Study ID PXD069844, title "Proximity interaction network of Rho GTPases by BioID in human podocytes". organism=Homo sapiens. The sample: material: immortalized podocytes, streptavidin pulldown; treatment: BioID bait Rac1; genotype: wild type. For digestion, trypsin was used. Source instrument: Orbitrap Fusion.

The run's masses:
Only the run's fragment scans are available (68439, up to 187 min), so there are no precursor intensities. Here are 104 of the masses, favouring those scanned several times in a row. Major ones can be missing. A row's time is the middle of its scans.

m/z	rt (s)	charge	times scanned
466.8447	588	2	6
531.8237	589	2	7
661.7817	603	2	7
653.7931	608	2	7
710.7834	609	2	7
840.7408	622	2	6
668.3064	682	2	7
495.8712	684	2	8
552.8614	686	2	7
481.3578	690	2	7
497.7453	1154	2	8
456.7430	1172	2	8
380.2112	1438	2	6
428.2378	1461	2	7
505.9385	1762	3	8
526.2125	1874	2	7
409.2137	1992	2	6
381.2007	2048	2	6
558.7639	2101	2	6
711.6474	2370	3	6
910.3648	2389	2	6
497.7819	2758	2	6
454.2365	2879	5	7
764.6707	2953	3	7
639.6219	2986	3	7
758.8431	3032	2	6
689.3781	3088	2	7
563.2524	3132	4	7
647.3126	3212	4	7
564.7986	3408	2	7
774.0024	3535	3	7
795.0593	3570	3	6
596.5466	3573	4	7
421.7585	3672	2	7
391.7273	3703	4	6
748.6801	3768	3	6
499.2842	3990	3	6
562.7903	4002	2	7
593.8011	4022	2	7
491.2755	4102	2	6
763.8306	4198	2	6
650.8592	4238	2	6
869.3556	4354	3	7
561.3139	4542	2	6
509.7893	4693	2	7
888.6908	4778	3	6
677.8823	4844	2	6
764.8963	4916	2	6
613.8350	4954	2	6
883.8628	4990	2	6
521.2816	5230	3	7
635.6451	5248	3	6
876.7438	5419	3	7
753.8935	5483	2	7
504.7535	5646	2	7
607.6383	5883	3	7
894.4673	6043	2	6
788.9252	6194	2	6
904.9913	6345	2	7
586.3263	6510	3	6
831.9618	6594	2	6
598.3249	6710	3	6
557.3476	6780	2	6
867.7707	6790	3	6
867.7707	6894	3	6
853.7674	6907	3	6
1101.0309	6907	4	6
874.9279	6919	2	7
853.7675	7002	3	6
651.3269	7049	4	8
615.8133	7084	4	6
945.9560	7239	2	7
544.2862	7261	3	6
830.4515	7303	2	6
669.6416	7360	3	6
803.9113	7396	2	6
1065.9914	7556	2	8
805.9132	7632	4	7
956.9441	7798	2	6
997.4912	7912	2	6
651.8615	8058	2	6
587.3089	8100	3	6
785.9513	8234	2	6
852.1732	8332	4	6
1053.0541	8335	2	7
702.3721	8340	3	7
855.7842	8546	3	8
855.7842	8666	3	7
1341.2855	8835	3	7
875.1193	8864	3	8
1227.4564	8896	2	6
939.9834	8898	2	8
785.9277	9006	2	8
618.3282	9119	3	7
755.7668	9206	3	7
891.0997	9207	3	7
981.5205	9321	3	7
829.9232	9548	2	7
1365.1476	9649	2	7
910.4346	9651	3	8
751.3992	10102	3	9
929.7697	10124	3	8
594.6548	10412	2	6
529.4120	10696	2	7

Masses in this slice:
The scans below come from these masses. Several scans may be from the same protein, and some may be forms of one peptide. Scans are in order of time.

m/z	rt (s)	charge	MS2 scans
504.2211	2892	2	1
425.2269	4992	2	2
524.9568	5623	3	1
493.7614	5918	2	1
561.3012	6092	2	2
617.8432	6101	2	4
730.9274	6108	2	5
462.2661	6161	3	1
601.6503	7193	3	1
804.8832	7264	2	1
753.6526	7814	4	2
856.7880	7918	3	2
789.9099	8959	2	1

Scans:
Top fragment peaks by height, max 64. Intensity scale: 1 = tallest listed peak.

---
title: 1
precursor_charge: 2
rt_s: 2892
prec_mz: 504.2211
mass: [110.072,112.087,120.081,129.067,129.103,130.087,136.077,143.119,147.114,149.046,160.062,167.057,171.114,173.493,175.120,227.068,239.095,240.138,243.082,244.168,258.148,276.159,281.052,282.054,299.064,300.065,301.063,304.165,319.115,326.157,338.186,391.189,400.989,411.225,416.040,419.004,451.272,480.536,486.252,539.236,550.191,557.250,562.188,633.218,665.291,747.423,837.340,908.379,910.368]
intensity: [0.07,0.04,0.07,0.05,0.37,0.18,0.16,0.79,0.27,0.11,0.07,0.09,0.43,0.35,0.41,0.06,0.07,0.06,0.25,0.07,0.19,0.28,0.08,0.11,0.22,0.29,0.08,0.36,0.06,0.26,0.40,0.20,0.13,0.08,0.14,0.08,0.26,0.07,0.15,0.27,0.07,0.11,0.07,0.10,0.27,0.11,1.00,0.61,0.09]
Suggested sequence: VAGDC(cm)LDEK (prob. 0.99)
From: Leucine-rich repeat-containing protein 59 (LRRC59, Q96AG4)
Matched peaks: 147.114 (y1 +K); 276.159 (y2 +E); 391.189 (y3 +D); 665.291 (y5 +C(cm)L); 837.340 (y7 +GD); 908.379 (y8 +A); 171.114 (b2 +VA); 129.103 (y1-H2O); 130.087 (y1-NH3); 258.148 (y2-H2O); 143.119 (a2); 129.067 (internal AG)

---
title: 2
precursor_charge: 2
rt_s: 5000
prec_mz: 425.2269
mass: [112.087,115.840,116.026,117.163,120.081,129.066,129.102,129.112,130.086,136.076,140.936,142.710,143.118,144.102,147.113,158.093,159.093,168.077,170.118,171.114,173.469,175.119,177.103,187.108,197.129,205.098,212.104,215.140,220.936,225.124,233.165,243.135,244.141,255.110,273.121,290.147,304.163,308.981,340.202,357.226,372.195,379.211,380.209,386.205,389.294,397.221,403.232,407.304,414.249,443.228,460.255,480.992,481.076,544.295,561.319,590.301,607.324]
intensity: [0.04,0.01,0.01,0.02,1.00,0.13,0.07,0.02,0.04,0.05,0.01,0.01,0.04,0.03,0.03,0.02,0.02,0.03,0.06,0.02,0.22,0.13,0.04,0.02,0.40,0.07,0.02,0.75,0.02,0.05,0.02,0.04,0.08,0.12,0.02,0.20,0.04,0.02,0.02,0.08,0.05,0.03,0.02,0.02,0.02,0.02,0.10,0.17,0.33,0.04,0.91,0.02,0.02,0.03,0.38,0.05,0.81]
Suggested sequence: EIFGIS(fo)R (prob. 0.90)
From: Bifunctional ligase/repressor BirA (birA, P06709, Escherichia coli), a common contaminant
Matched peaks: 175.119 (y1 +R); 290.147 (y2 +S(fo)); 403.232 (y3 +I); 460.255 (y4 +G); 607.324 (y5 +F); 304.163 (y5++); 243.135 (b2 +EI); 158.093 (y1-NH3); 273.121 (y2-NH3); 386.205 (y3-NH3); 443.228 (y4-NH3); 590.301 (y5-NH3); 225.124 (b2-H2O); 372.195 (b3-H2O); 215.140 (a2); 143.118 (internal GI-CO); 171.114 (internal GI); 177.103 (internal FG-CO); 205.098 (internal FG); 112.087 (imm(R-NH3)); 120.081 (imm(F))

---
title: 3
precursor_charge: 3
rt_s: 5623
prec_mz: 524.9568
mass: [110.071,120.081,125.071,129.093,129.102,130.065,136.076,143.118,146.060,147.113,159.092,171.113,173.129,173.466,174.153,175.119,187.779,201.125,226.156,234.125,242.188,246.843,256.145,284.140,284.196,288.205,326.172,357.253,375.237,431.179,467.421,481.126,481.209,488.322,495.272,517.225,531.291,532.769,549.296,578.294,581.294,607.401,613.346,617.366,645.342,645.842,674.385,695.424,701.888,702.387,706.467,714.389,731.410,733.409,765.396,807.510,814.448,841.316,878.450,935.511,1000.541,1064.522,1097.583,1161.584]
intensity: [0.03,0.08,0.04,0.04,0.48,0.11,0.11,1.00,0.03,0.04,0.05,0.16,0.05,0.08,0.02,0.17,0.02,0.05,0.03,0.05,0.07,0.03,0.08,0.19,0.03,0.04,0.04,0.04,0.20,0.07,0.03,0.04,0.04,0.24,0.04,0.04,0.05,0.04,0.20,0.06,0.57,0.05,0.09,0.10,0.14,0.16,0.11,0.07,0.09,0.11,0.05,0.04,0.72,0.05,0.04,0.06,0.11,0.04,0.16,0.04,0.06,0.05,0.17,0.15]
Suggested sequence: GIIKPWM(ox)GGEISLR (prob. 0.99)
From: Bifunctional ligase/repressor BirA (birA, P06709, Escherichia coli), a common contaminant
Matched peaks: 175.119 (y1 +R); 288.205 (y2 +L); 375.237 (y3 +S); 488.322 (y4 +I); 617.366 (y5 +E); 674.385 (y6 +G); 731.410 (y7 +G); 878.450 (y8 +M(ox)); 1064.522 (y9 +W); 532.769 (y9++); 1161.584 (y10 +P); 581.294 (y10++); 645.342 (y11++ +K); 701.888 (y12++ +I); 171.113 (b2 +GI); 284.196 (b3 +I); 695.424 (b6 +KPW); 714.389 (y7-NH3); 814.448 (y8-CH4SO); 1097.583 (y10-CH4SO); 549.296 (y10-CH4SO++); 613.346 (y11-CH4SO++); 143.118 (a2); 173.129 (internal IS-CO); 201.125 (internal IS); 226.156 (internal KP); 242.188 (internal IK); 256.145 (internal PW-CO); 284.140 (internal PW); 431.179 (internal PWM(ox)); 159.092 (imm(W)); 645.842 (y11++ M+1); 702.387 (y12++ M+1)

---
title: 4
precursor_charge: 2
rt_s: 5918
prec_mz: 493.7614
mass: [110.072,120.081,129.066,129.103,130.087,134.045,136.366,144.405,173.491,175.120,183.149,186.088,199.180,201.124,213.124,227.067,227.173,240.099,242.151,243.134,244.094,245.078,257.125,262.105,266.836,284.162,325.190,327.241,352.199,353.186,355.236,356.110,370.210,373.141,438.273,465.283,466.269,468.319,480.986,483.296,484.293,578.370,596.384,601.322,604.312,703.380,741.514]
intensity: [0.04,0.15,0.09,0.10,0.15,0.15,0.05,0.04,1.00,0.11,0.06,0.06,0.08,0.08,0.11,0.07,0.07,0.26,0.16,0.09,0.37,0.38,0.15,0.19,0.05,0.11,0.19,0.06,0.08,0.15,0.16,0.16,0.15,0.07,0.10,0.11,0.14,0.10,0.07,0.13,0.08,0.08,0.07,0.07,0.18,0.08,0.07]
Suggested sequence: QGALLLEQD (prob. 0.99)
From: Bifunctional ligase/repressor BirA (birA, P06709, Escherichia coli), a common contaminant
Matched peaks: 134.045 (y1 +D); 262.105 (y2 +Q); 186.088 (b2 +QG); 257.125 (b3 +A); 370.210 (b4 +L); 483.296 (b5 +L); 596.384 (b6 +L); 244.094 (y2-H2O); 245.078 (y2-NH3); 373.141 (y3-H2O); 240.099 (b3-NH3); 352.199 (b4-H2O); 353.186 (b4-NH3); 465.283 (b5-H2O); 466.269 (b5-NH3); 578.370 (b6-H2O); 242.151 (internal GAL); 355.236 (internal GALL)

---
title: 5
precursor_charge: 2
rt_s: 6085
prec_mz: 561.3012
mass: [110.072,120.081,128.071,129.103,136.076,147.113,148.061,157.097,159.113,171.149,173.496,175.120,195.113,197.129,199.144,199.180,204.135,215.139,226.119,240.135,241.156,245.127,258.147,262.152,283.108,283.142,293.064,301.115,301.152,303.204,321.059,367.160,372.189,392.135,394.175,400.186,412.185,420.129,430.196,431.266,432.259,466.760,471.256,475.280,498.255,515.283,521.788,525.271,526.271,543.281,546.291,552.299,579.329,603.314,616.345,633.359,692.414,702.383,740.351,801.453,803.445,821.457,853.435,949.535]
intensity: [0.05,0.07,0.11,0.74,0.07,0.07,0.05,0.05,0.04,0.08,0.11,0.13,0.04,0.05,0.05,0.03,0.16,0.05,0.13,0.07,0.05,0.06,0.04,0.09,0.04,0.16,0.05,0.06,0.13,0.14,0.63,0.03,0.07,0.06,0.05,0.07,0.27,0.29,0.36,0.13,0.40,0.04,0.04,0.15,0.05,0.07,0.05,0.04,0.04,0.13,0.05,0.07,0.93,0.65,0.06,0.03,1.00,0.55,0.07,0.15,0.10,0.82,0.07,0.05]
Suggested sequence: GDKEIFGISR (prob. 0.99)
From: Bifunctional ligase/repressor BirA (birA, P06709, Escherichia coli), a common contaminant
Matched peaks: 175.120 (y1 +R); 262.152 (y2 +S); 432.259 (y4 +GI); 579.329 (y5 +F); 692.414 (y6 +I); 821.457 (y7 +E); 475.280 (y8++ +K); 301.152 (b3 +GDK); 430.196 (b4 +E); 543.281 (b5 +I); 245.127 (y2-NH3); 803.445 (y7-H2O); 283.142 (b3-H2O); 412.185 (b4-H2O); 525.271 (b5-H2O); 515.283 (a5); 552.299 (p-H2O++); 240.135 (internal KE-H2O); 258.147 (internal KE); 431.266 (internal IFGI); 120.081 (imm(F))

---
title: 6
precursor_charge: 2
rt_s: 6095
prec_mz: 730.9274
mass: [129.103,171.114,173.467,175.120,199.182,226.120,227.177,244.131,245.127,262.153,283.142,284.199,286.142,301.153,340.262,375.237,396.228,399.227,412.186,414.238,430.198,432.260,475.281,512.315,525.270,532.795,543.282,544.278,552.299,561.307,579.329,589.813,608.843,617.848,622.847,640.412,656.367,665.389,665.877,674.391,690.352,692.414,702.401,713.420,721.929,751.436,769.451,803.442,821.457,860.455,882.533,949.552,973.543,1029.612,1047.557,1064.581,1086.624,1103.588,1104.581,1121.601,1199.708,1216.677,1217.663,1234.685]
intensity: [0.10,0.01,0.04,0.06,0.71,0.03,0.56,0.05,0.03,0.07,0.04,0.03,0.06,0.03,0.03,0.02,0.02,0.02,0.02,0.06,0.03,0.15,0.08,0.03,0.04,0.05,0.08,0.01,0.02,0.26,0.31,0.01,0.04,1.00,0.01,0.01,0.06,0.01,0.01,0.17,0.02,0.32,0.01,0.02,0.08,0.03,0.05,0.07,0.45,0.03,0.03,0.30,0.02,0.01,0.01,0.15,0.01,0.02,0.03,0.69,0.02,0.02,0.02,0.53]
Relative to scan 5, this peptide measures about 339.25 Da heavier. Shared peaks include that scan's y1, y2, y4, y5, y6, y7 and y8++. Moved by the same mass: scan 5's b3 to 640.412 (b6 here), b4 to 769.451 (b7 here), b5 to 882.533 (b8 here).
Suggested sequence: LIIGDKEIFGISR (prob. 0.99)
From: Bifunctional ligase/repressor BirA (birA, P06709, Escherichia coli), a common contaminant
Matched peaks: 175.120 (y1 +R); 262.153 (y2 +S); 375.237 (y3 +I); 432.260 (y4 +G); 579.329 (y5 +F); 692.414 (y6 +I); 821.457 (y7 +E); 949.552 (y8 +K); 475.281 (y8++); 1064.581 (y9 +D); 532.795 (y9++); 1121.601 (y10 +G); 561.307 (y10++); 1234.685 (y11 +I); 617.848 (y11++); 674.391 (y12++ +I); 227.177 (b2 +LI); 340.262 (b3 +I); 512.315 (b5 +GD); 640.412 (b6 +K); 769.451 (b7 +E); 882.533 (b8 +I); 1029.612 (b9 +F); 1086.624 (b10 +G); 1199.708 (b11 +I); 245.127 (y2-NH3); 803.442 (y7-H2O); 1047.557 (y9-NH3); 1103.588 (y10-H2O); 1104.581 (y10-NH3); 552.299 (y10-H2O++); 1216.677 (y11-H2O); 1217.663 (y11-NH3); 608.843 (y11-H2O++); 665.389 (y12-H2O++); 665.877 (y12-NH3++); 751.436 (b7-H2O); 199.182 (a2); 721.929 (p-H2O++); 171.114 (internal IG); 244.131 (internal DK); 284.199 (internal IIG); 286.142 (internal IGD); 301.153 (internal GDK); 399.227 (internal IIGD); 414.238 (internal IGDK); 430.198 (internal GDKE)

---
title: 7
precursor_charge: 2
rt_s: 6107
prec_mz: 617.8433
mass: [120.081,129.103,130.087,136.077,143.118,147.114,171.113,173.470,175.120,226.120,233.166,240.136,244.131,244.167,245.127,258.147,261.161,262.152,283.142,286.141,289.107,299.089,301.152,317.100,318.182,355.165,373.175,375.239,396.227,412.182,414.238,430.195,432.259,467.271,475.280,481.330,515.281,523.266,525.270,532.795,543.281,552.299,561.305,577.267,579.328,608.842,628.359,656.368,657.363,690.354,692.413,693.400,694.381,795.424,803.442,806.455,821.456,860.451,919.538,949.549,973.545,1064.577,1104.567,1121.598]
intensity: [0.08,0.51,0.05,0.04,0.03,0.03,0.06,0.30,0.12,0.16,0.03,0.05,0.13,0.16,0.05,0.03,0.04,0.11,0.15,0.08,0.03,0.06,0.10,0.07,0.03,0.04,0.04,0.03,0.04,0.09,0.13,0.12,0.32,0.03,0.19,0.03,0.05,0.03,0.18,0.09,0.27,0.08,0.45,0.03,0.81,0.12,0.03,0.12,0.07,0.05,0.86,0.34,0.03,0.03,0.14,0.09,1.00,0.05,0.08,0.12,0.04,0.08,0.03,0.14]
Against scan 5, this peptide measures about 113.08 Da heavier. The peaks in common include that scan's y1, y2, y4, y5, y6, y7 and y8++. Moved by the same mass: scan 5's b3 to 414.238 (b4 here), b4 to 543.281 (b5 here), b5 to 656.368 (b6 here).
Suggested sequence: IGDKEIFGISR (prob. 0.99)
From: Bifunctional ligase/repressor BirA (birA, P06709, Escherichia coli), a common contaminant
Matched peaks: 175.120 (y1 +R); 262.152 (y2 +S); 375.239 (y3 +I); 432.259 (y4 +G); 579.328 (y5 +F); 692.413 (y6 +I); 821.456 (y7 +E); 949.549 (y8 +K); 475.280 (y8++); 1064.577 (y9 +D); 532.795 (y9++); 1121.598 (y10 +G); 561.305 (y10++); 171.113 (b2 +IG); 286.141 (b3 +D); 414.238 (b4 +K); 543.281 (b5 +E); 656.368 (b6 +I); 803.442 (b7 +F); 860.451 (b8 +G); 973.545 (b9 +I); 245.127 (y2-NH3); 1104.567 (y10-NH3); 552.299 (y10-H2O++); 396.227 (b4-H2O); 525.270 (b5-H2O); 143.118 (a2); 258.147 (a3); 608.842 (p-H2O++); 233.166 (internal IF-CO); 244.131 (internal DK); 261.161 (internal IF); 301.152 (internal GDK); 318.182 (internal IFG); 355.165 (internal DKE-H2O); 373.175 (internal DKE); 430.195 (internal GDKE); 120.081 (imm(F))

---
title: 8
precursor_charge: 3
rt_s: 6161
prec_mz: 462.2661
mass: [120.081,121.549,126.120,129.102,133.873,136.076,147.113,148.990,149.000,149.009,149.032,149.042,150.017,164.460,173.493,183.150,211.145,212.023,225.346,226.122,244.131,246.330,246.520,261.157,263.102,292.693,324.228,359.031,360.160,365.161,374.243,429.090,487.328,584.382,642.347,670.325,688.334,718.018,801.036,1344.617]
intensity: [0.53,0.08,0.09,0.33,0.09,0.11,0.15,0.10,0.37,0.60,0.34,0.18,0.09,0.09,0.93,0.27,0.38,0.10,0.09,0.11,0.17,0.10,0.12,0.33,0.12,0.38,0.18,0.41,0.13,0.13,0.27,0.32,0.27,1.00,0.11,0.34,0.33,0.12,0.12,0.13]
Suggested sequence: EKAPDFLPLLNK (prob. 0.99)
From: Protein XRP2 (RP2, O75695)
Matched peaks: 147.113 (y1 +K); 261.157 (y2 +N); 374.243 (y3 +L); 487.328 (y4 +L); 584.382 (y5 +P); 292.693 (y5++); 688.334 (b6); 129.102 (y1-H2O); 244.131 (y2-NH3); 670.325 (b6-H2O); 324.228 (internal LPL); 360.160 (internal PDF); 120.081 (imm(F))

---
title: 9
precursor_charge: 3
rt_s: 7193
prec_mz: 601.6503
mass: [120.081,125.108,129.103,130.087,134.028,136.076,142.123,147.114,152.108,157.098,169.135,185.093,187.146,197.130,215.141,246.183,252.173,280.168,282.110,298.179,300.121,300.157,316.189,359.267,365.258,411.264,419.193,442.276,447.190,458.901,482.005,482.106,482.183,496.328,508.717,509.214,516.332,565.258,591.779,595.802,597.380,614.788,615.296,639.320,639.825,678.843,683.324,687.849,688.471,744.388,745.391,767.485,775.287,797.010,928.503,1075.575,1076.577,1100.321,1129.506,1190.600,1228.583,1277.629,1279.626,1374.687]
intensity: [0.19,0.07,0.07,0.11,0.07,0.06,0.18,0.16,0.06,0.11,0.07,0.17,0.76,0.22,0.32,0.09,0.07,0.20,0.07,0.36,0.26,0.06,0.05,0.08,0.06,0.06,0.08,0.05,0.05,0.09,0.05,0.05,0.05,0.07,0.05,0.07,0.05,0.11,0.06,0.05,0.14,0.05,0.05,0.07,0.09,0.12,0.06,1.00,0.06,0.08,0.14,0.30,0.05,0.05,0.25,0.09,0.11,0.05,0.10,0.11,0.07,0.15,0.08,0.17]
Suggested sequence: LTTLPSDFC(cm)GLTHLVK (prob. 0.99)
From: Leucine-rich repeat-containing protein 59 (LRRC59, Q96AG4)
Matched peaks: 147.114 (y1 +K); 246.183 (y2 +V); 359.267 (y3 +L); 496.328 (y4 +H); 597.380 (y5 +T); 767.485 (y7 +GL); 928.503 (y8 +C(cm)); 1075.575 (y9 +F); 1190.600 (y10 +D); 595.802 (y10++); 1277.629 (y11 +S); 639.320 (y11++); 1374.687 (y12 +P); 687.849 (y12++); 744.388 (y13++ +L); 215.141 (b2 +LT); 316.189 (b3 +T); 129.103 (y1-H2O); 130.087 (y1-NH3); 678.843 (y12-H2O++); 197.130 (b2-H2O); 298.179 (b3-H2O); 411.264 (b4-H2O); 187.146 (a2); 157.098 (internal PS-CO); 185.093 (internal PS); 282.110 (internal PSD-H2O); 300.121 (internal PSD); 447.190 (internal PSDF); 120.081 (imm(F)); 639.825 (y11++ M+1); 1076.577 (y9 M+1)

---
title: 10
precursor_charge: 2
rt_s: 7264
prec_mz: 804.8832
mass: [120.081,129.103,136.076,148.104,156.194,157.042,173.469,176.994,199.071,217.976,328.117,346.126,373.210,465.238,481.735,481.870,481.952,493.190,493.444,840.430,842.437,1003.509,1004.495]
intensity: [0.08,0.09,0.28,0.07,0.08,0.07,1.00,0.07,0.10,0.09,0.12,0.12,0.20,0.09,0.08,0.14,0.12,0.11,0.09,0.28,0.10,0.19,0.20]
Suggested sequence: DTEFIYPSPWPEK (prob. 0.90)
From: 5'-3' exoribonuclease 1 (XRN1, Q8IZH2)
Matched peaks: 373.210 (y3 +PEK); 840.430 (y7); 346.126 (b3 +DTE); 493.190 (b4 +F); 129.103 (y1-H2O); 199.071 (b2-H2O); 328.117 (b3-H2O); 120.081 (imm(F)); 136.076 (imm(Y))

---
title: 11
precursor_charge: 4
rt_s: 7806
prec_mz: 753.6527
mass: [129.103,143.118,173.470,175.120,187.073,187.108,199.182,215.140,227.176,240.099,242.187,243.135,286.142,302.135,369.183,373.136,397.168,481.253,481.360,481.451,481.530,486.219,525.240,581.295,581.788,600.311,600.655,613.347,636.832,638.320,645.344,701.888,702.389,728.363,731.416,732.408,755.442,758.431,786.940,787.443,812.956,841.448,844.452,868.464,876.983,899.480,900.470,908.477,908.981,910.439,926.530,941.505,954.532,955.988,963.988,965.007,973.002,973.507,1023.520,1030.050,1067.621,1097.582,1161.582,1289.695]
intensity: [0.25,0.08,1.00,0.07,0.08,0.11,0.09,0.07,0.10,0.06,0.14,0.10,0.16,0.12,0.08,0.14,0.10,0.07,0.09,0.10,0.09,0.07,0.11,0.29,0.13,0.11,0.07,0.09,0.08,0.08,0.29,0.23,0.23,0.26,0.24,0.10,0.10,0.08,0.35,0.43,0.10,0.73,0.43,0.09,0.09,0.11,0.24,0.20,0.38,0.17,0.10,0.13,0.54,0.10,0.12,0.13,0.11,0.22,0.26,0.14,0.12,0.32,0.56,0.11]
Relative to scan 3, this peptide measures about 1438.73 Da heavier. Shared peaks include scan 3's y1, y7, y10, y10++, y11++ and y12++.
Suggested sequence: GIDK(cm)QGALLLEQDGIIKPWM(ox)GGEISLR (prob. 0.65)
From: Bifunctional ligase/repressor BirA (birA, P06709, Escherichia coli), a common contaminant, if the peptide is right
Matched peaks: 175.120 (y1 +R); 731.416 (y7); 1161.582 (y10 +PWM(ox)); 581.295 (y10++); 645.344 (y11++ +K); 701.888 (y12++ +I); 758.431 (y13++ +I); 786.940 (y14++ +G); 844.452 (y15++ +D); 908.477 (y16++ +Q); 973.002 (y17++ +E); 286.142 (b3 +GID); 600.311 (b5 +K(cm)Q); 728.363 (b7 +GA); 841.448 (b8 +L); 954.532 (b9 +L); 1067.621 (b10 +L); 1097.582 (y10-CH4SO); 613.347 (y11-CH4SO++); 636.832 (y11-NH3++); 899.480 (y16-H2O++); 963.988 (y17-H2O++); 143.118 (a2); 187.073 (internal GE); 199.182 (internal LL-CO); 215.140 (internal LE-CO); 227.176 (internal LL); 242.187 (internal IK); 243.135 (internal LE); 302.135 (internal DK(cm)); 373.136 (internal EQD); 702.389 (y12++ M+1); 787.443 (y14++ M+1); 908.981 (y16++ M+1); 973.507 (y17++ M+1)

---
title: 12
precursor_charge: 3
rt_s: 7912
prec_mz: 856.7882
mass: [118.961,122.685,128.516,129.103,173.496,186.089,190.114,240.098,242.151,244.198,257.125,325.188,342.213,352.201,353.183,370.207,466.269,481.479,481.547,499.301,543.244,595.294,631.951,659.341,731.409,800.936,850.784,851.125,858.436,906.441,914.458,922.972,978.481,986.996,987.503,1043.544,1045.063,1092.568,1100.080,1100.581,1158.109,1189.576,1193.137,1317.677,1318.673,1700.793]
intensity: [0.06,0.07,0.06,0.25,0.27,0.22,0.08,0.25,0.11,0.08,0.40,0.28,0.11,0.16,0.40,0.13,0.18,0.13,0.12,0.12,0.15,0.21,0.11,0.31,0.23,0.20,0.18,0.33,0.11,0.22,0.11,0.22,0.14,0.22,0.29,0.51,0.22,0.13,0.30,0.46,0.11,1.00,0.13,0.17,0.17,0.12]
Suggested sequence: QGALLLEQDGIIKPWM(ox)GGEIS(fo)LR (prob. 0.30)
From: Bifunctional ligase/repressor BirA (birA, P06709, Escherichia coli), a common contaminant, if the peptide is right
Matched peaks: 906.441 (y8); 1189.576 (y10 +PW); 595.294 (y10++); 1317.677 (y11 +K); 659.341 (y11++); 800.936 (y14++ +GII); 858.436 (y15++ +D); 986.996 (y17++ +EQ); 1043.544 (y18++ +L); 1100.080 (y19++ +L); 186.089 (b2 +QG); 257.125 (b3 +A); 370.207 (b4 +L); 499.301 (y4-NH3); 978.481 (y17-NH3++); 240.098 (b3-NH3); 352.201 (b4-H2O); 353.183 (b4-NH3); 466.269 (b5-NH3); 850.784 (p-H2O+++); 851.125 (p-NH3+++); 242.151 (internal GAL); 987.503 (y17++ M+1); 1100.581 (y19++ M+1); 1318.673 (y11 M+1)

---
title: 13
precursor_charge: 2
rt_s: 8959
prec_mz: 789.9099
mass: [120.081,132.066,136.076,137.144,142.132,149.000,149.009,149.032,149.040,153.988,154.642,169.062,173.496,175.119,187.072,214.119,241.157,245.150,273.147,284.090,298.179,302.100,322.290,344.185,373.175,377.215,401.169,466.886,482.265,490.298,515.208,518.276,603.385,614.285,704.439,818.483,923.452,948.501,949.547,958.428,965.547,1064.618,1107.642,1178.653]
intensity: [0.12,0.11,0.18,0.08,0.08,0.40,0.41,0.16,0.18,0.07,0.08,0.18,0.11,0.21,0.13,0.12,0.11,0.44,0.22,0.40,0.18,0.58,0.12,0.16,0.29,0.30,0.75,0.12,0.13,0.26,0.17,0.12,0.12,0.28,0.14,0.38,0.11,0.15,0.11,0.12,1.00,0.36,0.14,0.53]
Suggested sequence: (fo)-GTDVNVFNTILTTR (prob. 0.85)
From: Annexin A1 (ANXA1, P04083)
Matched peaks: 175.119 (y1 +R); 377.215 (y3 +TT); 490.298 (y4 +L); 603.385 (y5 +I); 704.439 (y6 +T); 818.483 (y7 +N); 965.547 (y8 +F); 1064.618 (y9 +V); 1178.653 (y10 +N); 187.072 (b2 +(fo)-GT); 302.100 (b3 +D); 401.169 (b4 +V); 515.208 (b5 +N); 614.285 (b6 +V); 948.501 (y8-NH3); 169.062 (b2-H2O); 284.090 (b3-H2O); 958.428 (b9-H2O); 373.175 (a4); 214.119 (internal VN); 120.081 (imm(F))

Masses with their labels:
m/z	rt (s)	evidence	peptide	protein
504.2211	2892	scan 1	VAGDC(cm)LDEK	LRRC59
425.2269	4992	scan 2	EIFGIS(fo)R	birA of Escherichia coli, a contaminant
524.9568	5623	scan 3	GIIKPWM(ox)GGEISLR	birA of Escherichia coli, a contaminant
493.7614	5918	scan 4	QGALLLEQD	birA of Escherichia coli, a contaminant
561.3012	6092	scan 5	GDKEIFGISR	birA of Escherichia coli, a contaminant
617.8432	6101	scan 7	IGDKEIFGISR	birA of Escherichia coli, a contaminant
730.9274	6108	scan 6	LIIGDKEIFGISR	birA of Escherichia coli, a contaminant
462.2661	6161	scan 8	EKAPDFLPLLNK	RP2
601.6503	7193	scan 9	LTTLPSDFC(cm)GLTHLVK	LRRC59
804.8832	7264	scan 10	DTEFIYPSPWPEK	XRN1
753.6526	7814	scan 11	GIDK(cm)QGALLLEQDGIIKPWM(ox)GGEISLR (uncertain)	birA of Escherichia coli, a contaminant, if the peptide is right
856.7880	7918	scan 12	QGALLLEQDGIIKPWM(ox)GGEIS(fo)LR (only a guess)	birA of Escherichia coli, a contaminant, if the peptide is right
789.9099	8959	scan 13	(fo)-GTDVNVFNTILTTR	ANXA1

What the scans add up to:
- Scans 1 and 9: 2 peptides of Leucine-rich repeat-containing protein 59 (LRRC59, Q96AG4). These scans cover residues 51-66 and 127-135 of its 307 residues.
- Scans 2, 3, 4, 5, 6 and 7: 6 peptides of Bifunctional ligase/repressor BirA (birA, P06709, Escherichia coli), a common contaminant. These scans cover residues 278-290 and 295-317 of its 321 residues. Scans 11 and 12 may belong here too.